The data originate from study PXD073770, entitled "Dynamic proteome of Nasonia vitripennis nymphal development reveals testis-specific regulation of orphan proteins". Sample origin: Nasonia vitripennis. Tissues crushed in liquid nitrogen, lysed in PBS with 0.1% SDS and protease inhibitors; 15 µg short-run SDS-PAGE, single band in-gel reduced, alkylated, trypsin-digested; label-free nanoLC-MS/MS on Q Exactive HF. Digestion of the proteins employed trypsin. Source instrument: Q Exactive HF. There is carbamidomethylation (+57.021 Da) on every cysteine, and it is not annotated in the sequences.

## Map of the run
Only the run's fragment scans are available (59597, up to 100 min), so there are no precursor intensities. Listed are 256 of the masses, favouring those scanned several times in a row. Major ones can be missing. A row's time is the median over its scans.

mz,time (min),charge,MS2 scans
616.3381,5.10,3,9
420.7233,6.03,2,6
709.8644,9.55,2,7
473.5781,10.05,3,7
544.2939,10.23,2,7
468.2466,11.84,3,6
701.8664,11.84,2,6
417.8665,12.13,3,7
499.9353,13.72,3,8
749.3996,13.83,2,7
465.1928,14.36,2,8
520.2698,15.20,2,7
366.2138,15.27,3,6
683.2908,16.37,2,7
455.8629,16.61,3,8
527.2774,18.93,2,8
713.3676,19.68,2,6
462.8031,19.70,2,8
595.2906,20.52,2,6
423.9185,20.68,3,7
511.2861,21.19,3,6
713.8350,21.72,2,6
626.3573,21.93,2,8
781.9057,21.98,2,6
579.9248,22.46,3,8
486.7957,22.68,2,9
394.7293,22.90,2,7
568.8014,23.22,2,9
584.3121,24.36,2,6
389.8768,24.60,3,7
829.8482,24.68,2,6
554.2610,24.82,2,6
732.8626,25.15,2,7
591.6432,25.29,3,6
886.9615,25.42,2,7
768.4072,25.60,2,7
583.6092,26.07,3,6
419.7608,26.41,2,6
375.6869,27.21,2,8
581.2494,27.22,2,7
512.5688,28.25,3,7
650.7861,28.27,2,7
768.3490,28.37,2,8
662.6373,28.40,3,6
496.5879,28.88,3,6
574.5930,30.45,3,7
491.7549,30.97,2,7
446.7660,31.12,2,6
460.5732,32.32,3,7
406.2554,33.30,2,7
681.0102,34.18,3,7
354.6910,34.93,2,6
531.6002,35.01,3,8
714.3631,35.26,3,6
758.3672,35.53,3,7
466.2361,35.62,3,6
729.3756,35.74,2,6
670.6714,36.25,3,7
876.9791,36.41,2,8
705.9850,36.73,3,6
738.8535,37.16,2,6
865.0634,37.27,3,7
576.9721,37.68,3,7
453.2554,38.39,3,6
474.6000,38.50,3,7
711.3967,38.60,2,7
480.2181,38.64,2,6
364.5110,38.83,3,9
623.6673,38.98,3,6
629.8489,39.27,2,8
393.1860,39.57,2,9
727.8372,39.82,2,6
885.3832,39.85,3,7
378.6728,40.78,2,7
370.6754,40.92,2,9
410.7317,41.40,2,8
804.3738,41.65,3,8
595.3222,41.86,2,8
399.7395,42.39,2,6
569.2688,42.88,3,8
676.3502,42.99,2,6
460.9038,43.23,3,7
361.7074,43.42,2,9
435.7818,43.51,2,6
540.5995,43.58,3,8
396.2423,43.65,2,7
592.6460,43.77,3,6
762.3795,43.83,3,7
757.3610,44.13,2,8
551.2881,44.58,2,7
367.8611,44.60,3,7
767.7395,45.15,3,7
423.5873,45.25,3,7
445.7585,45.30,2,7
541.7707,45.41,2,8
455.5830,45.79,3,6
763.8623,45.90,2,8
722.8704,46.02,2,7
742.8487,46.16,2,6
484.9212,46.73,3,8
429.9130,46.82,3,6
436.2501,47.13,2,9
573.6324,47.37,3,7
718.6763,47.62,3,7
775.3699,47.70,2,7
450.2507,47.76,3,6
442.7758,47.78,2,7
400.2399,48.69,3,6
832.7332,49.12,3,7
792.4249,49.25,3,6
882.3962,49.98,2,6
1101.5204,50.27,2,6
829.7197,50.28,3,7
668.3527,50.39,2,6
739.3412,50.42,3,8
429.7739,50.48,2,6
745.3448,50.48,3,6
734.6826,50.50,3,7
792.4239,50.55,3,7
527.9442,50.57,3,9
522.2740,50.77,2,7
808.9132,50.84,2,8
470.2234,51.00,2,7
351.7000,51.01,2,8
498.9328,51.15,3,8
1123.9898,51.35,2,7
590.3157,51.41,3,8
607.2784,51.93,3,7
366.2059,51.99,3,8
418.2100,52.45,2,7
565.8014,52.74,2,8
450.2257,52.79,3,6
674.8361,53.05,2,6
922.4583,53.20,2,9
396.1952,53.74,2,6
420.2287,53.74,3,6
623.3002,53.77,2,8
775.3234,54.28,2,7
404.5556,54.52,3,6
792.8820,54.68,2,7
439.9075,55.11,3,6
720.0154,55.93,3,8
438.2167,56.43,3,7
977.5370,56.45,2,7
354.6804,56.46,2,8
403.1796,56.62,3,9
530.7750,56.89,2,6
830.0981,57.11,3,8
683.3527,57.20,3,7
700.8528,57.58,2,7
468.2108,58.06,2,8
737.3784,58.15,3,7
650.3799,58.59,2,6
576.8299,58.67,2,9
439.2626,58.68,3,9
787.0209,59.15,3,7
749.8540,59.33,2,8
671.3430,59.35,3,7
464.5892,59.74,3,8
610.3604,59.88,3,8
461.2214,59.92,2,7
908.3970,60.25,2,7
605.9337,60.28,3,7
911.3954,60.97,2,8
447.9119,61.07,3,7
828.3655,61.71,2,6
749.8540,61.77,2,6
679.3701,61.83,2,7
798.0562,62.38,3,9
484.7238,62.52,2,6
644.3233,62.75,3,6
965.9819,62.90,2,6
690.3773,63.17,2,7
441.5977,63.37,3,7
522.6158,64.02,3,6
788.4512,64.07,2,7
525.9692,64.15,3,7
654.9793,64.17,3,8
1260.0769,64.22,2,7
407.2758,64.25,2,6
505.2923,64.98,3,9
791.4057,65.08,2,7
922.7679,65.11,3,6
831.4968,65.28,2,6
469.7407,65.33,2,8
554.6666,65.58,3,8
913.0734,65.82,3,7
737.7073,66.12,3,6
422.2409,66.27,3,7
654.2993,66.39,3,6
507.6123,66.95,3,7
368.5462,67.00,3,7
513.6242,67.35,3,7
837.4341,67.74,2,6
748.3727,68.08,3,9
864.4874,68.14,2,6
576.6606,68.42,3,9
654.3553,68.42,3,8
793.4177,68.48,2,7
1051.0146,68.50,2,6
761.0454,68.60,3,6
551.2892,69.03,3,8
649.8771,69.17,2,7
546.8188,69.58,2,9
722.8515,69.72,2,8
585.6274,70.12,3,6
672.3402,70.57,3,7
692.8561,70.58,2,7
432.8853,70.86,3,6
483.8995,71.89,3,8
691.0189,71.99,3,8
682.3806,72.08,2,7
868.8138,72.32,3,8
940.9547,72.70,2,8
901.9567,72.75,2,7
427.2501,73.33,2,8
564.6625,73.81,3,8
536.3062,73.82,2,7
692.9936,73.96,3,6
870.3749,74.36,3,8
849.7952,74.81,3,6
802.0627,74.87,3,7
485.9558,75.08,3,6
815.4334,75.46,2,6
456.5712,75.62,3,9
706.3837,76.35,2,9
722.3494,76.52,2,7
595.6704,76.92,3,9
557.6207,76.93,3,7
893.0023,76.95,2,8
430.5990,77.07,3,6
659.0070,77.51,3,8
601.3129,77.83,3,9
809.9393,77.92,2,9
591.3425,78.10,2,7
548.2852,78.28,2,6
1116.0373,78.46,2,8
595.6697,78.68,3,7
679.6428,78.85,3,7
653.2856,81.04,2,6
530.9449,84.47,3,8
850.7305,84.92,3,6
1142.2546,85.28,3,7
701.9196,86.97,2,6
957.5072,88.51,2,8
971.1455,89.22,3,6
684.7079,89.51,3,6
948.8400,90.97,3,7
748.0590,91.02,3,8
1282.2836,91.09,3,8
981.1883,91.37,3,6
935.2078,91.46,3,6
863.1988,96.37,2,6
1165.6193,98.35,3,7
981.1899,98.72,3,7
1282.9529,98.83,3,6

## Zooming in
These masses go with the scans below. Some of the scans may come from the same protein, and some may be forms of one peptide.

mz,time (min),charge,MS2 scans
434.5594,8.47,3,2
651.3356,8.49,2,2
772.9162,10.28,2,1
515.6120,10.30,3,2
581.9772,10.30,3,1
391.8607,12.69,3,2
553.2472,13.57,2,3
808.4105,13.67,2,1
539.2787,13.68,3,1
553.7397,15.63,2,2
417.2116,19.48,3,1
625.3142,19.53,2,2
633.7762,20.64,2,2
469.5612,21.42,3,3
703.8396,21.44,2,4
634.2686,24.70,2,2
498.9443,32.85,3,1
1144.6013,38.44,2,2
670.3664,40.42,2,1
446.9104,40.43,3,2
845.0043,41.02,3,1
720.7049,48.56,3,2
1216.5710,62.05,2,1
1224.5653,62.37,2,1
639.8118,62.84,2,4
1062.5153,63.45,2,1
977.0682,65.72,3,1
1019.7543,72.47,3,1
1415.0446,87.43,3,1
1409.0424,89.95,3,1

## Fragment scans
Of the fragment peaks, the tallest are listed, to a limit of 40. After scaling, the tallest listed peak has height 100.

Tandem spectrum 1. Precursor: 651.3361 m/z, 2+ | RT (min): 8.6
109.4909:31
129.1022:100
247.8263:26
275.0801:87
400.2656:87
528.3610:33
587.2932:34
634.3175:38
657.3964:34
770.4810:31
Sequence: NCEQLEKPRK, probability 0.99
Protein: Chitin-binding type-2 domain-containing protein (100122740, A0A7M7HDI1)
Explained peaks: 129.1022 y1-18 | 275.0801 b2 | 400.2656 y3 | 528.3610 y4 | 657.3964 y5 | 770.4810 y6

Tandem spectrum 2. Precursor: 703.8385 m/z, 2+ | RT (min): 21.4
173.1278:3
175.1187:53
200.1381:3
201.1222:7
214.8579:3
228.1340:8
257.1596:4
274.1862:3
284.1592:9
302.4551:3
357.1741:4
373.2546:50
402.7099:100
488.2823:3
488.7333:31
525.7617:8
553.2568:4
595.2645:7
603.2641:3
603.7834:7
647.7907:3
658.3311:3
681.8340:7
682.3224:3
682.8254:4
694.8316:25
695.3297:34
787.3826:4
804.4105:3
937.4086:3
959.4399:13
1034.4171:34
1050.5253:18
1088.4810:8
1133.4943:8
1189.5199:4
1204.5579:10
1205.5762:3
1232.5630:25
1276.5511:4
Sequence: LSTEGDCRDVVR, probability 0.99
Protein: Chitin-binding type-2 domain-containing protein (100122740, A0A7M7HDI1)
Explained peaks: 173.1278 a2 | 175.1187 y1 | 201.1222 b2 | 257.1596 y2-17 | 274.1862 y2 | 284.1592 b3-18 | 373.2546 y3 | 402.7099 y6^2 | 488.2823 y4 | 488.7333 y8^2 | 553.2568 y9^2 | 595.2645 y10-17^2 | 603.2641 b6 | 603.7834 y10^2 | 694.8316 precursor-18^2 | 695.3297 precursor-17^2 | 787.3826 y6-17 | 804.4105 y6 | 959.4399 y8-17 | 1034.4171 b9 | 1088.4810 y9-17 | 1133.4943 b10 | 1189.5199 y10-17 | 1204.5579 a11 | 1232.5630 b11 | 1276.5511 y11-17

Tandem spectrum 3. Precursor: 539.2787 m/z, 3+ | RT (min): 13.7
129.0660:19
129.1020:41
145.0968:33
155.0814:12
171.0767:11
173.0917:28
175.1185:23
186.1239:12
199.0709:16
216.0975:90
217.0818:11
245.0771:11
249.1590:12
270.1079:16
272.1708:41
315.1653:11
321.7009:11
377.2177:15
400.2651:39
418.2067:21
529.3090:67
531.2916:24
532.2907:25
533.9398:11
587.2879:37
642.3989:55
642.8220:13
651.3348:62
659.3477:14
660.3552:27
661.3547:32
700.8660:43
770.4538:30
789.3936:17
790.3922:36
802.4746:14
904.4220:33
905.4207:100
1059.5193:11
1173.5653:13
Sequence: TNVKNCEQLEKPR, probability 0.99
Protein: Chitin-binding type-2 domain-containing protein (100122740, A0A7M7HDI1)
Explained peaks: 175.1185 y1 | 199.0709 b2-17 | 216.0975 b2 | 272.1708 y2 | 315.1653 b3 | 321.7009 y5^2 | 377.2177 y6-17^2 | 400.2651 y3 | 529.3090 y4 | 587.2879 y9^2 | 642.3989 y5 | 642.8220 y10-17^2 | 651.3348 y10^2 | 700.8660 y11^2 | 770.4538 y6 | 1059.5193 y8 | 1173.5653 y9

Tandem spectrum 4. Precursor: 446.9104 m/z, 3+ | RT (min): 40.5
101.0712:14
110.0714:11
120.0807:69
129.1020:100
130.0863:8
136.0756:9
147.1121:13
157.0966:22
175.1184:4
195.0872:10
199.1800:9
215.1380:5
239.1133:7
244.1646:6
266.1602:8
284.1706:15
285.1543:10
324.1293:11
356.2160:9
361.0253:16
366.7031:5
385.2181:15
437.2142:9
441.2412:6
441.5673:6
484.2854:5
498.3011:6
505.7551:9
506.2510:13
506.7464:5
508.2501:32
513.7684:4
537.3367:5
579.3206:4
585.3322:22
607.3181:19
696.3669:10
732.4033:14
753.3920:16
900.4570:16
Sequence: GHEIAVFSLTHK, probability 0.99
Protein: Chitin-binding type-2 domain-containing protein (100122740, A0A7M7HDI1)
Explained peaks: 110.0714 imm H | 120.0807 imm F | 129.1020 y1-18 | 130.0863 y1-17 | 147.1121 y1 | 195.0872 b2 | 215.1380 internal LT | 239.1133 internal TH | 266.1602 y2-18 | 284.1706 y2 | 324.1293 b3 | 366.7031 y6^2 | 385.2181 y3 | 437.2142 b4 | 498.3011 y4 | 508.2501 b5 | 579.3206 a6 | 585.3322 y5 | 607.3181 b6 | 732.4033 y6

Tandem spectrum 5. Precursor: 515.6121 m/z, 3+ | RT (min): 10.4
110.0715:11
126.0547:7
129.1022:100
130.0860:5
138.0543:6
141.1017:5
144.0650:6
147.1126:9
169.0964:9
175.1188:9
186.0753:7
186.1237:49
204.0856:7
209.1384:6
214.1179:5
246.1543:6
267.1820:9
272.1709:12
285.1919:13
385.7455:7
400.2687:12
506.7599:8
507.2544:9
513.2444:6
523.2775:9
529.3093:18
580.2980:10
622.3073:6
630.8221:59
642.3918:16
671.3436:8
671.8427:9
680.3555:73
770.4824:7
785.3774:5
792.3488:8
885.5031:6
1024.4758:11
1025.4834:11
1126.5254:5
Sequence: GKVTNCDKLEKPR, probability 0.99
Protein: a variant or close relative of Chitin-binding type-2 domain-containing protein (100122740, A0A7M7HDI1)
Explained peaks: 169.0964 b2-17 | 175.1188 y1 | 186.1237 b2 | 267.1820 b3-18 | 272.1709 y2 | 285.1919 b3 | 385.7455 y6^2 | 400.2687 y3 | 523.2775 y8^2 | 529.3093 y4 | 580.2980 y9^2 | 622.3073 y10-17^2 | 630.8221 y10^2 | 642.3918 y5 | 671.3436 y11-18^2 | 671.8427 y11-17^2 | 680.3555 y11^2 | 770.4824 y6

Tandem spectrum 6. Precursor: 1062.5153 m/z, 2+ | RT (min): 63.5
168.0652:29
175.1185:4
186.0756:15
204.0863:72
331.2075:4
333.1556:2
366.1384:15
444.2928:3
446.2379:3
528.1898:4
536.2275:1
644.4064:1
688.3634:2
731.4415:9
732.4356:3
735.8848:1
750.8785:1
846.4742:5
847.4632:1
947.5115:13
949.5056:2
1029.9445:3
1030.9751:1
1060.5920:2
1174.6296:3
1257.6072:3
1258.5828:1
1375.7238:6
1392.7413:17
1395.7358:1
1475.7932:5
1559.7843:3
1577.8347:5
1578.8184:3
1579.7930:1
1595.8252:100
Sequence: FAN(HexNAc2Hex2)ITDSSIIGVR via the M+1 peak, probability 0.90
Protein: Chitin-binding type-2 domain-containing protein (100122740, A0A7M7HDI1)
Explained peaks: 168.0652 HexNAc-2H2O oxonium | 175.1185 y1 | 186.0756 HexNAc-H2O oxonium | 204.0863 HexNAc oxonium | 331.2075 y3 | 333.1556 b3 | 366.1384 HexHexNAc oxonium | 444.2928 y4 | 446.2379 b4 | 528.1898 Hex2HexNAc oxonium | 644.4064 y6 | 731.4415 y7 | 846.4742 y8 | 947.5115 y9 | 1060.5920 y10 | 1174.6296 y11 | 1392.7413 Y0 | 1595.8252 Y1

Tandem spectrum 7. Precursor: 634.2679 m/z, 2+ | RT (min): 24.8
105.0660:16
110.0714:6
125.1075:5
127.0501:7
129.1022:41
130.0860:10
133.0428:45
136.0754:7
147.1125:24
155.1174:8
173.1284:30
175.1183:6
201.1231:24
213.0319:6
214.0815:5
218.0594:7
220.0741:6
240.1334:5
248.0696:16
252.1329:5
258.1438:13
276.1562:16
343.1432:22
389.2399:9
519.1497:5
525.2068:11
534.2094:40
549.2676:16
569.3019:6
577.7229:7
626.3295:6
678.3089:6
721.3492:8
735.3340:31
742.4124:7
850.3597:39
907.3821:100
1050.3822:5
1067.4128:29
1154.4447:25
Sequence: LSCGN(deam)GECIEK, probability 0.99
Protein: Chitin-binding type-2 domain-containing protein (100122740, A0A7M7HDI1)
Explained peaks: 129.1022 y1-18 | 130.0860 y1-17 | 133.0428 imm C(cam) | 147.1125 y1 | 173.1284 a2 | 201.1231 b2 | 218.0594 internal CG | 220.0741 internal SC-28 | 248.0696 internal SC | 258.1438 y2-18 | 276.1562 y2 | 343.1432 b3-18 | 389.2399 y3 | 525.2068 y9-18^2 | 534.2094 y9^2 | 549.2676 y4 | 577.7229 y10^2 | 678.3089 y5 | 735.3340 y6 | 850.3597 y7 | 907.3821 y8 | 1050.3822 y9-17 | 1067.4128 y9 | 1154.4447 y10

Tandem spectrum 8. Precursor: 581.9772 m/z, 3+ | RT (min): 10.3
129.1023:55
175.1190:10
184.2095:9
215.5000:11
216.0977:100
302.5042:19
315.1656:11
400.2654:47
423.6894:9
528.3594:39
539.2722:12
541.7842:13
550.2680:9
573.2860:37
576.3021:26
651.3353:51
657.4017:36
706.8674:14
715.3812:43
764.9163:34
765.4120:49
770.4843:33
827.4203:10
Against scan 3, this peptide measures about 128.10 Da heavier. The peaks in common include that scan's b2 and b3. Shifted by that mass, divided by the ion's charge: that scan's y2 to 400.2654 (y3 here), y3 to 528.3594 (y4 here), y4 to 657.4017 (y5 here), y5 to 770.4843 (y6 here), y9^2 to 651.3353 (y10^2 here).
Sequence: TNVKNCEQLEKPRK, probability 0.99
Protein: Chitin-binding type-2 domain-containing protein (100122740, A0A7M7HDI1)
Explained peaks: 129.1023 y1-18 | 216.0977 b2 | 315.1656 b3 | 400.2654 y3 | 423.6894 b7^2 | 528.3594 y4 | 576.3021 precursor-17^3 | 651.3353 y10^2 | 657.4017 y5 | 706.8674 y11-17^2 | 715.3812 y11^2 | 764.9163 y12^2 | 765.4120 y12^2 M+1 | 770.4843 y6

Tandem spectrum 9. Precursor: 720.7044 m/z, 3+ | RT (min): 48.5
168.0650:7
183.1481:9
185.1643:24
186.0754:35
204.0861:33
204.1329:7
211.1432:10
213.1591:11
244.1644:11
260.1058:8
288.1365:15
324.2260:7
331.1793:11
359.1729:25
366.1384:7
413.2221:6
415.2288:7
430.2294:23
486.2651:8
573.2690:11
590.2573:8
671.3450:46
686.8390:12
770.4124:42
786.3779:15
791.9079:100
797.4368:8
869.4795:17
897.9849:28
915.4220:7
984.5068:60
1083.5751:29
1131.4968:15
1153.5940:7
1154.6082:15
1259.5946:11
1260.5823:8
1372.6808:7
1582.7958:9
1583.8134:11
Sequence: VLPILKT(O-HexNAc1Hex1)DEPVCPEGK, probability 0.90
Protein: Chitin-binding type-2 domain-containing protein (100122740, A0A7M7HDI1)
Explained peaks: 168.0650 HexNAc-2H2O oxonium | 183.1481 internal LP-28 | 185.1643 a2 | 186.0754 HexNAc-H2O oxonium | 204.0861 HexNAc oxonium | 204.1329 y2 | 211.1432 internal LP | 213.1591 b2 | 260.1058 internal VC | 324.2260 b6-17^2 | 366.1384 HexHexNAc oxonium | 430.2294 y4 | 590.2573 y5 | 686.8390 y12^2 | 786.3779 y7 | 791.9079 y14^2 | 897.9849 Y0^2 | 915.4220 y8 | 1131.4968 y10 | 1259.5946 y11 | 1372.6808 y12 | 1582.7958 y14

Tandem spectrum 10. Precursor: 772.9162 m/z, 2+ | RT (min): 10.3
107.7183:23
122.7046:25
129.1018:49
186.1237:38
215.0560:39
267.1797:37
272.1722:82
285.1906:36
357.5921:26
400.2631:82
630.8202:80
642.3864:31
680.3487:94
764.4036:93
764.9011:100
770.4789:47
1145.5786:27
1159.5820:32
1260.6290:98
The same neutral mass as scan 5, in a different charge state and at about the same time. Recurring here: that scan's b2, b3, y2, y3, y5, y6, y10^2 and y11^2.
Sequence: GKVTNCDKLEKPR, probability 0.99
Protein: a variant or close relative of Chitin-binding type-2 domain-containing protein (100122740, A0A7M7HDI1)
Explained peaks: 186.1237 b2 | 267.1797 b3-18 | 272.1722 y2 | 285.1906 b3 | 400.2631 y3 | 630.8202 y10^2 | 642.3864 y5 | 680.3487 y11^2 | 764.4036 precursor-17^2 | 764.9011 precursor-17^2 M+1 | 770.4789 y6 | 1145.5786 b10 | 1159.5820 y9 | 1260.6290 y10

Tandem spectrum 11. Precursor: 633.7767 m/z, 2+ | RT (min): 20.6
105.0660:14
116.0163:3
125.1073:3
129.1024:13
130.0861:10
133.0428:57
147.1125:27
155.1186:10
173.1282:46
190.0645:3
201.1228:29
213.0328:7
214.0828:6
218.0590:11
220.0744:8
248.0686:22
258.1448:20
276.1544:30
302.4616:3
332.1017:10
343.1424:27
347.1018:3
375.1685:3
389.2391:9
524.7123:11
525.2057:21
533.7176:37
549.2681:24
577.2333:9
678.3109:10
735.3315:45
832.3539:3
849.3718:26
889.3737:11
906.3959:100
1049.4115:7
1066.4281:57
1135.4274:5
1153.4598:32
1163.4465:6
Compared with scan 7, this peptide measures about 0.98 Da lighter. Recurring here: that scan's b2, y1, y2, y3, y4, y5 and y6. Shifted by that mass, divided by the ion's charge: scan 7's y7 to 849.3718, y8 to 906.3959, y9 to 1066.4281, y9^2 to 533.7176, y10 to 1153.4598.
Sequence: LSCGNGECIEK, probability 0.99
Protein: Chitin-binding type-2 domain-containing protein (100122740, A0A7M7HDI1)
Explained peaks: 129.1024 y1-18 | 130.0861 y1-17 | 133.0428 imm C(cam) | 147.1125 y1 | 173.1282 a2 | 190.0645 internal CG-28 | 201.1228 b2 | 218.0590 internal CG | 220.0744 internal SC-28 | 248.0686 internal SC | 258.1448 y2-18 | 276.1544 y2 | 332.1017 internal CGN | 343.1424 b3-18 | 347.1018 internal GEC | 389.2391 y3 | 524.7123 y9-18^2 | 525.2057 y9-17^2 | 533.7176 y9^2 | 549.2681 y4 | 577.2333 y10^2 | 678.3109 y5 | 735.3315 y6 | 832.3539 y7-17 | 849.3718 y7 | 889.3737 y8-17 | 906.3959 y8 | 1066.4281 y9 | 1153.4598 y10

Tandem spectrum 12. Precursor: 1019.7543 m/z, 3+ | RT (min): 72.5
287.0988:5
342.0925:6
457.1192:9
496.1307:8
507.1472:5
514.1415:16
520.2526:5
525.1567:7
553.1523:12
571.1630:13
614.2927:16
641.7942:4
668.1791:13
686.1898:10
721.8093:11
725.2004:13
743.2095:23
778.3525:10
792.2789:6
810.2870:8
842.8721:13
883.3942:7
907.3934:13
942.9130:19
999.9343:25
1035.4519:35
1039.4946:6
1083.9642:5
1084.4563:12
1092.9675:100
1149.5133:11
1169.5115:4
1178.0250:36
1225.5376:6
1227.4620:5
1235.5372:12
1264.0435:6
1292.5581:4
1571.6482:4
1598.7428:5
Sequence: QDDDGGDGIDANAEELCQDRPGDEYFR, probability 0.99
Protein: Chitin-binding type-2 domain-containing protein (100122740, A0A7M7HDI1)
Explained peaks: 287.0988 internal GGDG | 342.0925 b3-17 | 457.1192 b4-17 | 514.1415 b5-17 | 520.2526 y8^2 | 571.1630 b6-17 | 614.2927 y4 | 641.7942 y10^2 | 686.1898 b7-17 | 721.8093 y11^2 | 743.2095 b8-17 | 778.3525 y12^2 | 842.8721 y13^2 | 883.3942 y7 | 907.3934 y14^2 | 942.9130 y15^2 | 999.9343 y16^2 | 1035.4519 y17^2 | 1039.4946 y8 | 1083.9642 y18-18^2 | 1084.4563 y18-17^2 | 1092.9675 y18^2 | 1149.5133 y19^2 | 1169.5115 y20-17^2 | 1178.0250 y20^2 | 1235.5372 y21^2 | 1264.0435 y22^2 | 1292.5581 y23^2

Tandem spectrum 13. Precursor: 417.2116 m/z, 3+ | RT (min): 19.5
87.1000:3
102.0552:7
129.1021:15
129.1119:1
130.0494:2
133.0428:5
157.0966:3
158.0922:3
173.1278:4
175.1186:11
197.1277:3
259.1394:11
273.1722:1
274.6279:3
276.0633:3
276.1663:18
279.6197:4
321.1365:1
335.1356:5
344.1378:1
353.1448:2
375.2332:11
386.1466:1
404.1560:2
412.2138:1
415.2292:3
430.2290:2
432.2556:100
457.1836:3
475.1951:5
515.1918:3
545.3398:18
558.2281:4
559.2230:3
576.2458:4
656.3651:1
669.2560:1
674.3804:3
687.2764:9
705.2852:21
Sequence: CDKATEIGVTR, probability 0.99
Protein: Chitin-binding type-2 domain-containing protein (100122740, A0A7M7HDI1)
Explained peaks: 102.0552 imm E | 129.1021 internal GV-28 | 129.1119 imm R | 133.0428 a1 | 157.0966 internal GV | 158.0922 y1-17 | 175.1186 y1 | 259.1394 y2-17 | 273.1722 y5^2 | 276.0633 b2 | 276.1663 y2 | 279.6197 b5-18^2 | 344.1378 b6-18^2 | 353.1448 b6^2 | 375.2332 y3 | 386.1466 b3-18 | 404.1560 b3 | 415.2292 y4-17 | 430.2290 internal KATE | 432.2556 y4 | 457.1836 b4-18 | 475.1951 b4 | 545.3398 y5 | 558.2281 b5-18 | 559.2230 b5-17 | 576.2458 b5 | 656.3651 y6-18 | 674.3804 y6 | 687.2764 b6-18 | 705.2852 b6

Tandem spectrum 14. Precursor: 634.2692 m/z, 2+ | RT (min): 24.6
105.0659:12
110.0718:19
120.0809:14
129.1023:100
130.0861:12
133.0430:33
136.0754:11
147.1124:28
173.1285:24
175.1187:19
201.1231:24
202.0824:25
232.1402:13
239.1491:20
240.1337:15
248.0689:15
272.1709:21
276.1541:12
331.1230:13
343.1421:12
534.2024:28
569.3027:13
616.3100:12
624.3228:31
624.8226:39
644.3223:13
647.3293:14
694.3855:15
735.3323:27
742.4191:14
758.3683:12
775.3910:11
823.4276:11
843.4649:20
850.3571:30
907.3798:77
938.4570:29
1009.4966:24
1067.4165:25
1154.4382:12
The same precursor as scan 7 and at about the same time. Recurring here: that scan's y1, y2, y6, y7, y8, y9, y9^2 and y10.
Sequence: LSCGN(deam)GECIEK, probability 0.99
Protein: Chitin-binding type-2 domain-containing protein (100122740, A0A7M7HDI1)
Explained peaks: 129.1023 y1-18 | 130.0861 y1-17 | 133.0430 imm C(cam) | 147.1124 y1 | 173.1285 a2 | 201.1231 b2 | 276.1541 y2 | 343.1421 b3-18 | 534.2024 y9^2 | 735.3323 y6 | 850.3571 y7 | 907.3798 y8 | 1067.4165 y9 | 1154.4382 y10

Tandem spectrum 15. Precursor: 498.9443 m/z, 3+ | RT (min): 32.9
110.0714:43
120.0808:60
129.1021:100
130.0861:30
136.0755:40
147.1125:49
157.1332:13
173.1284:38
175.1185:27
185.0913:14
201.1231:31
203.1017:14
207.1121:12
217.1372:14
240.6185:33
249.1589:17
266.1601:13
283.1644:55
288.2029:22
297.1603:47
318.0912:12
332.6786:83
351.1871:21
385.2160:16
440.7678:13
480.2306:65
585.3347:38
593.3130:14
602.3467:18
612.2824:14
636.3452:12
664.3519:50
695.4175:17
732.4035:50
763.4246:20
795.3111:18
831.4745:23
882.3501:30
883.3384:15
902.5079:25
Relative to scan 4, the neutral mass is about 156.10 Da heavier. Shared peaks include that scan's y1, y3, y5 and y6. Moved by the same mass: scan 4's b2 to 351.1871 (b3 here), b3 to 480.2306 (b4 here), b4 to 593.3130 (b5 here), b5 to 664.3519 (b6 here), b6 to 763.4246 (b7 here).
Sequence: RGHEIAVFSLTHK, probability 0.99
Protein: Chitin-binding type-2 domain-containing protein (100122740, A0A7M7HDI1)
Explained peaks: 110.0714 imm H | 120.0808 imm F | 129.1021 y1-18 | 130.0861 y1-17 | 147.1125 y1 | 173.1284 internal SL-28 | 201.1231 internal SL | 240.6185 b4^2 | 266.1601 y2-18 | 297.1603 b5^2 | 332.6786 b6^2 | 351.1871 b3 | 385.2160 y3 | 480.2306 b4 | 585.3347 y5 | 593.3130 b5 | 664.3519 b6 | 732.4035 y6 | 763.4246 b7 | 831.4745 y7 | 902.5079 y8

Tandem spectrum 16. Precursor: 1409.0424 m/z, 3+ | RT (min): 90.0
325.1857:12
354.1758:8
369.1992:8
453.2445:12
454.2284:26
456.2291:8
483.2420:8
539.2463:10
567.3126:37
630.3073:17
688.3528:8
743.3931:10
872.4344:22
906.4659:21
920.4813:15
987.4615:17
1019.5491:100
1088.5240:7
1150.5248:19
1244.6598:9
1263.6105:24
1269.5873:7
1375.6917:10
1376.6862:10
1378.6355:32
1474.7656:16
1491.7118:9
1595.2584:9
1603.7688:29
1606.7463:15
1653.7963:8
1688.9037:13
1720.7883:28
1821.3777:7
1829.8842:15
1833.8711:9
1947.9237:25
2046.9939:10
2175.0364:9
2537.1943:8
Sequence: IPGGLEPQQVPQMVTITFNGAVNIDNIDLYDEIFNGHR, probability 0.98
Protein: Chitin-binding type-2 domain-containing protein (100122740, A0A7M7HDI1)
Explained peaks: 325.1857 b4 | 354.1758 internal PQQ | 369.1992 y3 | 453.2445 internal PQQV | 454.2284 internal PGGLE | 456.2291 internal VPQM | 483.2420 y4 | 567.3126 b6 | 630.3073 y5 | 743.3931 y6 | 872.4344 y7 | 920.4813 b9 | 987.4615 y8 | 1019.5491 b10 | 1150.5248 y9 | 1244.6598 b12 | 1263.6105 y10 | 1375.6917 b13 | 1376.6862 b13 M+1 | 1378.6355 y11 | 1474.7656 b14 | 1491.7118 y12 | 1595.2584 y28-17^2 | 1603.7688 y28^2 | 1688.9037 b16 | 1720.7883 y14 | 1821.3777 y32-17^2 | 1829.8842 y32^2 | 1833.8711 y15 | 1947.9237 y16 | 2046.9939 y17 | 2175.0364 y19 | 2537.1943 y22

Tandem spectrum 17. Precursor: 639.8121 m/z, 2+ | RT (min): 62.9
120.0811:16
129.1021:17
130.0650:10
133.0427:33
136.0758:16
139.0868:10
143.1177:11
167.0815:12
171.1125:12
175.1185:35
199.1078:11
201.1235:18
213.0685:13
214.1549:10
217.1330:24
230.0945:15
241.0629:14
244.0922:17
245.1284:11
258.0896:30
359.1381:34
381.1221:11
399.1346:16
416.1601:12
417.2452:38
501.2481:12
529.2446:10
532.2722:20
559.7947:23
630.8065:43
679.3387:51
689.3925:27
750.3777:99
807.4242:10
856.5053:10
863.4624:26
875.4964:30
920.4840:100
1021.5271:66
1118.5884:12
Sequence: CPTGLAFDIER, probability 0.99
Protein: Chitin-binding type-2 domain-containing protein (100122740, A0A7M7HDI1)
Explained peaks: 120.0811 imm F | 133.0427 a1 | 143.1177 internal GL-28 | 171.1125 internal GL | 175.1185 y1 | 199.1078 internal PT | 230.0945 a2 | 258.0896 b2 | 359.1381 b3 | 416.1601 b4 | 417.2452 y3 | 501.2481 a5 | 529.2446 b5 | 532.2722 y4 | 559.7947 y10^2 | 630.8065 precursor-18^2 | 679.3387 y5 | 750.3777 y6 | 863.4624 y7 | 920.4840 y8 | 1021.5271 y9 | 1118.5884 y10

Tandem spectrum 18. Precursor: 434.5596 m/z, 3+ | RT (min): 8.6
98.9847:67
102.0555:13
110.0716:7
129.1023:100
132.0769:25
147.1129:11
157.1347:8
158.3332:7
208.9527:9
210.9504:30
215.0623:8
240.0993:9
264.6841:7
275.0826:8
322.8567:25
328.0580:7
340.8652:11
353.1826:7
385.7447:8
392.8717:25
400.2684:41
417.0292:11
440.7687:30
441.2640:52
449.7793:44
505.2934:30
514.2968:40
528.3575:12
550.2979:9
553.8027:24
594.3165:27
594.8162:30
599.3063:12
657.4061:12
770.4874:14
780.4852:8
The same neutral mass as scan 1, in a different charge state and at about the same time. The peaks in common include that scan's b2, y3, y4, y5 and y6.
Sequence: NCEQLEKPRK, probability 0.99
Protein: Chitin-binding type-2 domain-containing protein (100122740, A0A7M7HDI1)
Explained peaks: 102.0555 imm E | 129.1023 y1-18 | 147.1129 y1 | 264.6841 y4^2 | 275.0826 b2 | 385.7447 y6^2 | 400.2684 y3 | 440.7687 y7-18^2 | 441.2640 y7-17^2 | 449.7793 y7^2 | 505.2934 y8-18^2 | 514.2968 y8^2 | 528.3575 y4 | 594.3165 y9^2 | 594.8162 y9^2 M+1 | 657.4061 y5 | 770.4874 y6

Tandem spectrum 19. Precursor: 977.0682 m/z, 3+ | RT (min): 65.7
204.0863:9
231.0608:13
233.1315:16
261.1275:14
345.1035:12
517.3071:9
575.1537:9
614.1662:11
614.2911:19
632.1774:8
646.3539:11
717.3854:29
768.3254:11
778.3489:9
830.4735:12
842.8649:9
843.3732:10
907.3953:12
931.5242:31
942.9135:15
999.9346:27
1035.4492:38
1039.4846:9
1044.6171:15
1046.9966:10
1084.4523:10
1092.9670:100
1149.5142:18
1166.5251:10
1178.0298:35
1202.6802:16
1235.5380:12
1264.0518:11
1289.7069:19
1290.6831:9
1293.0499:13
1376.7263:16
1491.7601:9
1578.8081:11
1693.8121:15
Compared with scan 12, this peptide measures about 128.06 Da lighter. Shared peaks include that scan's y15^2, y16^2, y17^2, y18^2, y19^2, y20^2, y21^2 and y22^2.
Sequence: DDDGGDGIDANAEELCQDRPGDEYFR, probability 0.99
Protein: Chitin-binding type-2 domain-containing protein (100122740, A0A7M7HDI1)
Explained peaks: 231.0608 b2 | 345.1035 internal DDGG | 575.1537 b6 | 614.1662 b7-18 | 614.2911 y4 | 632.1774 b7 | 768.3254 y6-18 | 778.3489 y12^2 | 842.8649 y13^2 | 843.3732 y13^2 M+1 | 907.3953 y14^2 | 942.9135 y15^2 | 999.9346 y16^2 | 1035.4492 y17^2 | 1039.4846 y8 | 1084.4523 y18-17^2 | 1092.9670 y18^2 | 1149.5142 y19^2 | 1178.0298 y20^2 | 1235.5380 y21^2 | 1264.0518 y22^2

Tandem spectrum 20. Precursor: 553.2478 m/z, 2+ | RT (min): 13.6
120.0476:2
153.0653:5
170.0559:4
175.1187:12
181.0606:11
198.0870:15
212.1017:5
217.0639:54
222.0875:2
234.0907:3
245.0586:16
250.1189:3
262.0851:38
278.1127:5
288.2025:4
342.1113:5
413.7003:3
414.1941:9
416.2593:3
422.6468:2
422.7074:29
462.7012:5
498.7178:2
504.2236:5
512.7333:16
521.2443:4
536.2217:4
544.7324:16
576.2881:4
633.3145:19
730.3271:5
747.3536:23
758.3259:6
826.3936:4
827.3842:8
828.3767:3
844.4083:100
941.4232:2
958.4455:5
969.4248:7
Sequence: M(ox)NPNGCQIR, probability 0.99
Protein: Chitin-binding type-2 domain-containing protein (100122740, A0A7M7HDI1)
Explained peaks: 120.0476 a1 | 175.1187 y1 | 198.0870 b2-64 | 212.1017 internal NP | 234.0907 a2 | 245.0586 b2-17 | 262.0851 b2 | 288.2025 y2 | 342.1113 b3-17 | 414.1941 y7-17^2 | 416.2593 y3 | 422.7074 y7^2 | 521.2443 precursor-64^2 | 544.7324 precursor-17^2 | 576.2881 y4 | 633.3145 y5 | 730.3271 y6-17 | 747.3536 y6 | 827.3842 y7-17 | 844.4083 y7 | 941.4232 y8-17 | 958.4455 y8

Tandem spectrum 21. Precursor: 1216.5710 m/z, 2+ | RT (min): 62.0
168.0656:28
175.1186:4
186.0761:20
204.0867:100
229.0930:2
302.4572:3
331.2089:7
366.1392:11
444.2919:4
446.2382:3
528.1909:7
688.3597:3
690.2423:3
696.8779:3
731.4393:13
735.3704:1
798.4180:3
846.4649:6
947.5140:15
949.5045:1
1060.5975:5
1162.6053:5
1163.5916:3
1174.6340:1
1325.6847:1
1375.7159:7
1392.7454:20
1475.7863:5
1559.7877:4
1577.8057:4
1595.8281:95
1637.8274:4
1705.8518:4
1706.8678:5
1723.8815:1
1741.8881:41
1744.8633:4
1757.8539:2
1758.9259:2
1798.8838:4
Sequence: FAN(HexNAc2Hex3Fuc1)ITDSSIIGVR via the M+1 peak, probability 0.90
Protein: Chitin-binding type-2 domain-containing protein (100122740, A0A7M7HDI1)
Explained peaks: 168.0656 HexNAc-2H2O oxonium | 175.1186 y1 | 186.0761 HexNAc-H2O oxonium | 204.0867 HexNAc oxonium | 331.2089 y3 | 366.1392 HexHexNAc oxonium | 444.2919 y4 | 446.2382 b4 | 528.1909 Hex2HexNAc oxonium | 696.8779 Y0^2 | 731.4393 y7 | 798.4180 Y1^2 | 846.4649 y8 | 947.5140 y9 | 1060.5975 y10 | 1174.6340 y11 | 1392.7454 Y0 | 1595.8281 Y1 | 1741.8881 Y1+Fuc

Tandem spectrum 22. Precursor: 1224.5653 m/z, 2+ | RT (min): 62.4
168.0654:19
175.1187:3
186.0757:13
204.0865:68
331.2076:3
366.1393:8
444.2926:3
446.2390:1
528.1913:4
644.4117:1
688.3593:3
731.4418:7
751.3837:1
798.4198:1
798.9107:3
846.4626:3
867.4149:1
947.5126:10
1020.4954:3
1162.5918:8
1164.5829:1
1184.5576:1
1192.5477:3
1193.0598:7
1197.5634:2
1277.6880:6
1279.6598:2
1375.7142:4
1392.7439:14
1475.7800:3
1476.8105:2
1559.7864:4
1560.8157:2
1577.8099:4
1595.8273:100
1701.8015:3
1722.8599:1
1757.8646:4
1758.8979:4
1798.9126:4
Sequence: FAN(HexNAc2Hex4)ITDSSIIGVR via the M+1 peak, probability 0.90
Protein: Chitin-binding type-2 domain-containing protein (100122740, A0A7M7HDI1)
Explained peaks: 168.0654 HexNAc-2H2O oxonium | 175.1187 y1 | 186.0757 HexNAc-H2O oxonium | 204.0865 HexNAc oxonium | 331.2076 y3 | 366.1393 HexHexNAc oxonium | 444.2926 y4 | 446.2390 b4 | 528.1913 Hex2HexNAc oxonium | 644.4117 y6 | 731.4418 y7 | 798.4198 Y1^2 | 846.4626 y8 | 947.5126 y9 | 1392.7439 Y0 | 1595.8273 Y1 | 1798.9126 Y2

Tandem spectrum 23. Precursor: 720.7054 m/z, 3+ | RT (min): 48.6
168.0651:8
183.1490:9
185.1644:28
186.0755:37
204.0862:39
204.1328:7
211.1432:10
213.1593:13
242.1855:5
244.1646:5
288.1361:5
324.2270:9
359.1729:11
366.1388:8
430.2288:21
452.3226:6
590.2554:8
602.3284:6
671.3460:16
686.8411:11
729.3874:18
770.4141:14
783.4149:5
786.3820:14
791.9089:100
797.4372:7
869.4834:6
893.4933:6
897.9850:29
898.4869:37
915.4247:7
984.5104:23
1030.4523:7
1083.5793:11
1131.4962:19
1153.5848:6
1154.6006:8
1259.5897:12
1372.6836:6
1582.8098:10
Sequence: VLPILKT(O-HexNAc1Hex1)DEPVCPEGK, probability 0.90
Protein: Chitin-binding type-2 domain-containing protein (100122740, A0A7M7HDI1)
Explained peaks: 168.0651 HexNAc-2H2O oxonium | 183.1490 internal LP-28 | 185.1644 a2 | 186.0755 HexNAc-H2O oxonium | 204.0862 HexNAc oxonium | 204.1328 y2 | 211.1432 internal LP | 213.1593 b2 | 242.1855 internal LK | 324.2270 b6-17^2 | 366.1388 HexHexNAc oxonium | 430.2288 y4 | 452.3226 internal PILK | 590.2554 y5 | 686.8411 y12^2 | 786.3820 y7 | 791.9089 y14^2 | 897.9850 Y0^2 | 898.4869 Y0^2 M+1 | 915.4247 y8 | 1030.4523 y9 | 1131.4962 y10 | 1259.5897 y11 | 1372.6836 y12 | 1582.8098 y14

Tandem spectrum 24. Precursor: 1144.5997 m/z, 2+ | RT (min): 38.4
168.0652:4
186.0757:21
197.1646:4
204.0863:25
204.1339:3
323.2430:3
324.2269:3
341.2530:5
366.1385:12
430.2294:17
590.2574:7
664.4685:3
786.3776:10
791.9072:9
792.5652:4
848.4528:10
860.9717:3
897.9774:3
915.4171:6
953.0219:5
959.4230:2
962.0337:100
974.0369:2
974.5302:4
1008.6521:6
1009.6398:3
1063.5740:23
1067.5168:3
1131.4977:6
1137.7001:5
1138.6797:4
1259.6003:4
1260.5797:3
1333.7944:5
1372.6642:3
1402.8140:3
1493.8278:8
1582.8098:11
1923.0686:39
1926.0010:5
Sequence: KVLPILKT(O-HexNAc1Hex1)DEPVCPEGK, probability 0.90
Protein: Chitin-binding type-2 domain-containing protein (100122740, A0A7M7HDI1)
Explained peaks: 168.0652 HexNAc-2H2O oxonium | 186.0757 HexNAc-H2O oxonium | 204.0863 HexNAc oxonium | 204.1339 y2 | 323.2430 b3-18 | 324.2269 b3-17 | 341.2530 b3 | 366.1385 HexHexNAc oxonium | 430.2294 y4 | 590.2574 y5 | 664.4685 b6 | 786.3776 y7 | 791.9072 y14^2 | 792.5652 b7 | 848.4528 y15^2 | 897.9774 y16^2 | 915.4171 y8 | 962.0337 Y0^2 | 1008.6521 b9 | 1063.5740 Y1^2 | 1131.4977 y10 | 1137.7001 b10 | 1259.6003 y11 | 1333.7944 b12 | 1372.6642 y12 | 1493.8278 b13 | 1582.8098 y14 | 1923.0686 Y0

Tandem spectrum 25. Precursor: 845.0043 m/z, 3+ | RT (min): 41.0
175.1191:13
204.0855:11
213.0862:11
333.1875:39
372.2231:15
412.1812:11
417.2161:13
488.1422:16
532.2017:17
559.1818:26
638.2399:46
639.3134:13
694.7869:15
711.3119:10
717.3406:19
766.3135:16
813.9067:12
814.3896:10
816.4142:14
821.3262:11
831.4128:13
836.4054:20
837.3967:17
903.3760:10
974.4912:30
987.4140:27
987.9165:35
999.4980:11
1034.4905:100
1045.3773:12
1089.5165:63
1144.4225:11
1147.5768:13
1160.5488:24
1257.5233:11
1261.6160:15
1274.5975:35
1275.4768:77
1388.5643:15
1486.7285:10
Sequence: APDCDPTQCVLPDCHCSADGTR via the M+1 peak, probability 0.90
Protein: Chitin-binding type-2 domain-containing protein (100122740, A0A7M7HDI1)
Explained peaks: 175.1191 y1 | 333.1875 y3 | 488.1422 internal PDCD | 532.2017 y9^2 | 559.1818 b5 | 638.2399 y11^2 | 694.7869 y12^2 | 766.3135 y7 | 903.3760 y8 | 987.4140 y17^2 | 987.9165 y17^2 M+1 | 1045.3773 b9 | 1144.4225 b10 | 1257.5233 b11 | 1275.4768 y11 | 1388.5643 y12

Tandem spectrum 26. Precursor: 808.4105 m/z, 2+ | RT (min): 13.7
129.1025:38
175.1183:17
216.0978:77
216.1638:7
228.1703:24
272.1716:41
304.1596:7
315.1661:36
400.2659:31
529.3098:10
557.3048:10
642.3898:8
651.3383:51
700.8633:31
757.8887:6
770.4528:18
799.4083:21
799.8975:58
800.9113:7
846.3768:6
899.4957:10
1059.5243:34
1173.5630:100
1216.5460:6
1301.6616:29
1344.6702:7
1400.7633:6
Same neutral mass as scan 3, at another charge and at about the same time. Recurring here: scan 3's y3, y4, y5, y6, y8, y9, y10^2 and y11^2.
Sequence: TNVKNCEQLEKPR, probability 0.90
Protein: Chitin-binding type-2 domain-containing protein (100122740, A0A7M7HDI1)
Explained peaks: 175.1183 y1 | 216.0978 b2 | 228.1703 internal VK | 272.1716 y2 | 315.1661 b3 | 400.2659 y3 | 529.3098 y4 | 557.3048 b5 | 642.3898 y5 | 651.3383 y10^2 | 700.8633 y11^2 | 757.8887 y12^2 | 770.4528 y6 | 799.4083 precursor-18^2 | 799.8975 precursor-17^2 | 846.3768 b7 | 899.4957 y7 | 1059.5243 y8 | 1173.5630 y9 | 1301.6616 y10 | 1344.6702 b11

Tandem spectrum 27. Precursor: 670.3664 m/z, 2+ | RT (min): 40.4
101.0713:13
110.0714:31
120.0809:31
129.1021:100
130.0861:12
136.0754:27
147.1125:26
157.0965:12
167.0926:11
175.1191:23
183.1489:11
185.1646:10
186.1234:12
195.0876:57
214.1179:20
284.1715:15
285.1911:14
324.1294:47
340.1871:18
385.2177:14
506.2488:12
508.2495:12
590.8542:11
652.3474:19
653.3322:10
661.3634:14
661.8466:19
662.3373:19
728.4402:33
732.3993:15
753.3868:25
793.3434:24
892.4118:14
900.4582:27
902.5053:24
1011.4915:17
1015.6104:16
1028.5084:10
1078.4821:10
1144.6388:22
Sequence: GHEIAVFSLTHK via the M+1 peak, probability 0.99
Protein: Chitin-binding type-2 domain-containing protein (100122740, A0A7M7HDI1)
Explained peaks: 110.0714 imm H | 120.0809 imm F | 129.1021 y1-18 | 130.0861 y1-17 | 147.1125 y1 | 167.0926 a2 | 195.0876 b2 | 284.1715 y2 | 324.1294 b3 | 385.2177 y3 | 508.2495 b5 | 732.3993 y6 | 902.5053 y8 | 1144.6388 y10

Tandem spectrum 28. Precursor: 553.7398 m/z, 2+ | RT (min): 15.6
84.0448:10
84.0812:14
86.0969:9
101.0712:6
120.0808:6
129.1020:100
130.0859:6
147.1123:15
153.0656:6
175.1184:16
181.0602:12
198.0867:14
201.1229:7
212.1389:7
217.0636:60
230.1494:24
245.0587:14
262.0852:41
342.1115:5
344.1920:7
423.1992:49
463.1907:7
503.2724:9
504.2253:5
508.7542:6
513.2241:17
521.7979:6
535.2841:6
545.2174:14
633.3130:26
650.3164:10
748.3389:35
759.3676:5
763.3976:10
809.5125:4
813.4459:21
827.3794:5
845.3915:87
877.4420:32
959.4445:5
Compared with scan 20, this peptide measures about 0.98 Da heavier. Shared peaks include scan 20's b2, y1 and y5. Moved by the same mass, divided by the ion's charge: that scan's y6 to 748.3389, y7 to 845.3915, y7^2 to 423.1992.
Sequence: M(ox)NPN(deam)GCQIR, probability 0.99
Protein: Chitin-binding type-2 domain-containing protein (100122740, A0A7M7HDI1)
Explained peaks: 84.0448 imm Q-17 | 86.0969 imm L/I | 101.0712 imm Q | 175.1184 y1 | 198.0867 b2-64 | 245.0587 b2-17 | 262.0852 b2 | 342.1115 b3-17 | 423.1992 y7^2 | 633.3130 y5 | 748.3389 y6 | 845.3915 y7

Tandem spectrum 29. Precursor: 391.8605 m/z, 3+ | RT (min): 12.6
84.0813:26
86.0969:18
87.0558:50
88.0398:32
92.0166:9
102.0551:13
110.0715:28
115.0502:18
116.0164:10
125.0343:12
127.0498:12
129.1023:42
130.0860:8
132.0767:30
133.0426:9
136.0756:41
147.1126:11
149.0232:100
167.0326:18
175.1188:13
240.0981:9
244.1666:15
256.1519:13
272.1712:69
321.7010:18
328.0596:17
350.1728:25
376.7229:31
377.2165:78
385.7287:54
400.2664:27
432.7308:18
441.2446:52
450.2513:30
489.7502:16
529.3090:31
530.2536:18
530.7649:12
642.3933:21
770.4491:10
Against scan 18, this peptide measures about 128.10 Da lighter. Moved by the same mass, divided by the ion's charge: scan 18's y3 to 272.1712 (y2 here), y4 to 400.2664 (y3 here), y5 to 529.3090 (y4 here), y6 to 642.3933 (y5 here), y6^2 to 321.7010 (y5^2 here).
Sequence: NCEQLEKPR, probability 0.99
Protein: Chitin-binding type-2 domain-containing protein (100122740, A0A7M7HDI1)
Explained peaks: 84.0813 imm K-17 | 86.0969 imm L/I | 87.0558 a1 | 102.0551 imm E | 133.0426 imm C(cam) | 175.1188 y1 | 256.1519 y4-18^2 | 272.1712 y2 | 321.7010 y5^2 | 376.7229 y6-18^2 | 377.2165 y6-17^2 | 385.7287 y6^2 | 400.2664 y3 | 441.2446 y7-18^2 | 450.2513 y7^2 | 529.3090 y4 | 642.3933 y5 | 770.4491 y6

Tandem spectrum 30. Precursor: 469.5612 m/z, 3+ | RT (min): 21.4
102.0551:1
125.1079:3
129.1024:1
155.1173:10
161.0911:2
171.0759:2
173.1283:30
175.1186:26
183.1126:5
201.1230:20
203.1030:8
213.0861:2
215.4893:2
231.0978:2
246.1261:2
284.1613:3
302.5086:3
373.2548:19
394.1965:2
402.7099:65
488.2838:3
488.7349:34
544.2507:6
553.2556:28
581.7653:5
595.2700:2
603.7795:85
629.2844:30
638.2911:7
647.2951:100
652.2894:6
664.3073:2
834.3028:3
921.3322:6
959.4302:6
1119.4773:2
The same neutral mass as scan 2, in a different charge state and at about the same time. The peaks in common include scan 2's b2, y1, y3, y4, y6^2, y8^2, y9^2 and y10^2.
Sequence: LSTEGDCRDVVR, probability 0.99
Protein: Chitin-binding type-2 domain-containing protein (100122740, A0A7M7HDI1)
Explained peaks: 102.0551 imm E | 173.1283 a2 | 175.1186 y1 | 183.1126 b2-18 | 201.1230 b2 | 203.1030 internal TE-28 | 213.0861 internal TE-18 | 231.0978 internal TE | 284.1613 b3-18 | 373.2548 y3 | 394.1965 y6-17^2 | 402.7099 y6^2 | 488.2838 y4 | 488.7349 y8^2 | 544.2507 y9-18^2 | 553.2556 y9^2 | 595.2700 y10-17^2 | 603.7795 y10^2 | 638.2911 y11-18^2 | 647.2951 y11^2 | 959.4302 y8-17

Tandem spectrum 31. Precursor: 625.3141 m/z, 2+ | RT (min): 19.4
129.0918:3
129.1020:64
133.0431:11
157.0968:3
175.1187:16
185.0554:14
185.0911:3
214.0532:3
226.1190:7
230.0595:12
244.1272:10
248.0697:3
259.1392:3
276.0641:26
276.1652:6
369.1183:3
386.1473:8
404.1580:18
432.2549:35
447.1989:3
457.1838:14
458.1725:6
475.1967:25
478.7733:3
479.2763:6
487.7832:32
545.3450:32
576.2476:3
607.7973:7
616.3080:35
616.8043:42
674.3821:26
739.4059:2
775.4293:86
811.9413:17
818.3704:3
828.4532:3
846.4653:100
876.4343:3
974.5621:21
The same neutral mass as scan 13, in a different charge state and at about the same time. The peaks in common include that scan's b3, b4, b5, y1, y2, y4, y5 and y6.
Sequence: CDKATEIGVTR, probability 0.99
Protein: Chitin-binding type-2 domain-containing protein (100122740, A0A7M7HDI1)
Explained peaks: 129.1020 internal GV-28 | 133.0431 a1 | 157.0968 internal GV | 175.1187 y1 | 244.1272 internal DK | 248.0697 a2 | 259.1392 y2-17 | 276.0641 b2 | 276.1652 y2 | 386.1473 b3-18 | 404.1580 b3 | 432.2549 y4 | 447.1989 a4 | 457.1838 b4-18 | 458.1725 b4-17 | 475.1967 b4 | 479.2763 y9-17^2 | 487.7832 y9^2 | 545.3450 y5 | 576.2476 b5 | 616.3080 precursor-18^2 | 616.8043 precursor-17^2 | 674.3821 y6 | 775.4293 y7 | 818.3704 b7 | 828.4532 y8-18 | 846.4653 y8 | 974.5621 y9

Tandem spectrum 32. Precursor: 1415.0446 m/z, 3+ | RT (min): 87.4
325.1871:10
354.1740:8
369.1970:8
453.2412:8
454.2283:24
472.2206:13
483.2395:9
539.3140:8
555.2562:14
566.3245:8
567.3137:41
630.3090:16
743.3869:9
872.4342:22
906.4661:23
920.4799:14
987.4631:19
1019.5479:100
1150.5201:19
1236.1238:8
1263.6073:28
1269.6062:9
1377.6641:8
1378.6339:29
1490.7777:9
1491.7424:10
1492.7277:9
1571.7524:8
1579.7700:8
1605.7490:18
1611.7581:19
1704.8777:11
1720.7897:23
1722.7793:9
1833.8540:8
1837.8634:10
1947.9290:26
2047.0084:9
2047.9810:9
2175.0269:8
Sequence: IPGGLEPQQVPQM(ox)VTITFNGAVNIDNIDLYDEIFNGHR via the M+2 peak, probability 0.95
Protein: Chitin-binding type-2 domain-containing protein (100122740, A0A7M7HDI1)
Explained peaks: 325.1871 b4 | 354.1740 internal PQQ | 369.1970 y3 | 453.2412 internal PQQV | 454.2283 internal PGGLE | 472.2206 internal VPQM(ox) | 483.2395 y4 | 539.3140 a6 | 567.3137 b6 | 630.3090 y5 | 743.3869 y6 | 872.4342 y7 | 920.4799 b9 | 987.4631 y8 | 1019.5479 b10 | 1150.5201 y9 | 1263.6073 y10 | 1378.6339 y11 | 1490.7777 b14 | 1491.7424 y12 | 1579.7700 y28-64^2 | 1605.7490 y13 | 1611.7581 y28^2 | 1704.8777 b16 | 1720.7897 y14 | 1833.8540 y15 | 1837.8634 y32^2 | 1947.9290 y16 | 2047.0084 y17 | 2175.0269 y19

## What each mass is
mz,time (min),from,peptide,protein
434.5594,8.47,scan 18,NCEQLEKPRK,Chitin-binding type-2 domain-containing protein (A0A7M7HDI1)
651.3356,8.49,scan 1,NCEQLEKPRK,Chitin-binding type-2 domain-containing protein (A0A7M7HDI1)
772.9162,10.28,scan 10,GKVTNCDKLEKPR,a variant or close relative of Chitin-binding type-2 domain-containing protein (A0A7M7HDI1)
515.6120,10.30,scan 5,GKVTNCDKLEKPR,a variant or close relative of Chitin-binding type-2 domain-containing protein (A0A7M7HDI1)
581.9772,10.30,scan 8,TNVKNCEQLEKPRK,Chitin-binding type-2 domain-containing protein (A0A7M7HDI1)
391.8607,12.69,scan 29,NCEQLEKPR,Chitin-binding type-2 domain-containing protein (A0A7M7HDI1)
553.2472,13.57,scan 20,M(ox)NPNGCQIR,Chitin-binding type-2 domain-containing protein (A0A7M7HDI1)
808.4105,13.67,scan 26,TNVKNCEQLEKPR,Chitin-binding type-2 domain-containing protein (A0A7M7HDI1)
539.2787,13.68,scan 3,TNVKNCEQLEKPR,Chitin-binding type-2 domain-containing protein (A0A7M7HDI1)
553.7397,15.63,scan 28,M(ox)NPN(deam)GCQIR,Chitin-binding type-2 domain-containing protein (A0A7M7HDI1)
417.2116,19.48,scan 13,CDKATEIGVTR,Chitin-binding type-2 domain-containing protein (A0A7M7HDI1)
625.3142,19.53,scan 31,CDKATEIGVTR,Chitin-binding type-2 domain-containing protein (A0A7M7HDI1)
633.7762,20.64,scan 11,LSCGNGECIEK,Chitin-binding type-2 domain-containing protein (A0A7M7HDI1)
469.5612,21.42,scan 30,LSTEGDCRDVVR,Chitin-binding type-2 domain-containing protein (A0A7M7HDI1)
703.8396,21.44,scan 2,LSTEGDCRDVVR,Chitin-binding type-2 domain-containing protein (A0A7M7HDI1)
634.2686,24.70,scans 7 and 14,LSCGN(deam)GECIEK,Chitin-binding type-2 domain-containing protein (A0A7M7HDI1)
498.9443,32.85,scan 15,RGHEIAVFSLTHK,Chitin-binding type-2 domain-containing protein (A0A7M7HDI1)
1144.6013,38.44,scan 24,KVLPILKT(O-HexNAc1Hex1)DEPVCPEGK,Chitin-binding type-2 domain-containing protein (A0A7M7HDI1)
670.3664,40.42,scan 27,GHEIAVFSLTHK via the M+1 peak,Chitin-binding type-2 domain-containing protein (A0A7M7HDI1)
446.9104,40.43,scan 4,GHEIAVFSLTHK,Chitin-binding type-2 domain-containing protein (A0A7M7HDI1)
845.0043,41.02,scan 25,APDCDPTQCVLPDCHCSADGTR via the M+1 peak,Chitin-binding type-2 domain-containing protein (A0A7M7HDI1)
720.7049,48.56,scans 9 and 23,VLPILKT(O-HexNAc1Hex1)DEPVCPEGK,Chitin-binding type-2 domain-containing protein (A0A7M7HDI1)
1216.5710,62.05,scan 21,FAN(HexNAc2Hex3Fuc1)ITDSSIIGVR via the M+1 peak,Chitin-binding type-2 domain-containing protein (A0A7M7HDI1)
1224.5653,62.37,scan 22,FAN(HexNAc2Hex4)ITDSSIIGVR via the M+1 peak,Chitin-binding type-2 domain-containing protein (A0A7M7HDI1)
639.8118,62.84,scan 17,CPTGLAFDIER,Chitin-binding type-2 domain-containing protein (A0A7M7HDI1)
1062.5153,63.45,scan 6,FAN(HexNAc2Hex2)ITDSSIIGVR via the M+1 peak,Chitin-binding type-2 domain-containing protein (A0A7M7HDI1)
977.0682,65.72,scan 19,DDDGGDGIDANAEELCQDRPGDEYFR,Chitin-binding type-2 domain-containing protein (A0A7M7HDI1)
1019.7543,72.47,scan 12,QDDDGGDGIDANAEELCQDRPGDEYFR,Chitin-binding type-2 domain-containing protein (A0A7M7HDI1)
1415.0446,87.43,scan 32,IPGGLEPQQVPQM(ox)VTITFNGAVNIDNIDLYDEIFNGHR via the M+2 peak,Chitin-binding type-2 domain-containing protein (A0A7M7HDI1)
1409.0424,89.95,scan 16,IPGGLEPQQVPQMVTITFNGAVNIDNIDLYDEIFNGHR,Chitin-binding type-2 domain-containing protein (A0A7M7HDI1)

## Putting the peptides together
- Scans 1, 2, 3, 4, 5, 6, 7, 8, 9, 10, 11, 12, 13, 14, 15, 16, 17, 18, 19, 20, 21, 22, 23, 24, 25, 26, 27, 28, 29, 30, 31 and 32: 19 peptides of Chitin-binding type-2 domain-containing protein (100122740, A0A7M7HDI1) or of its close relatives.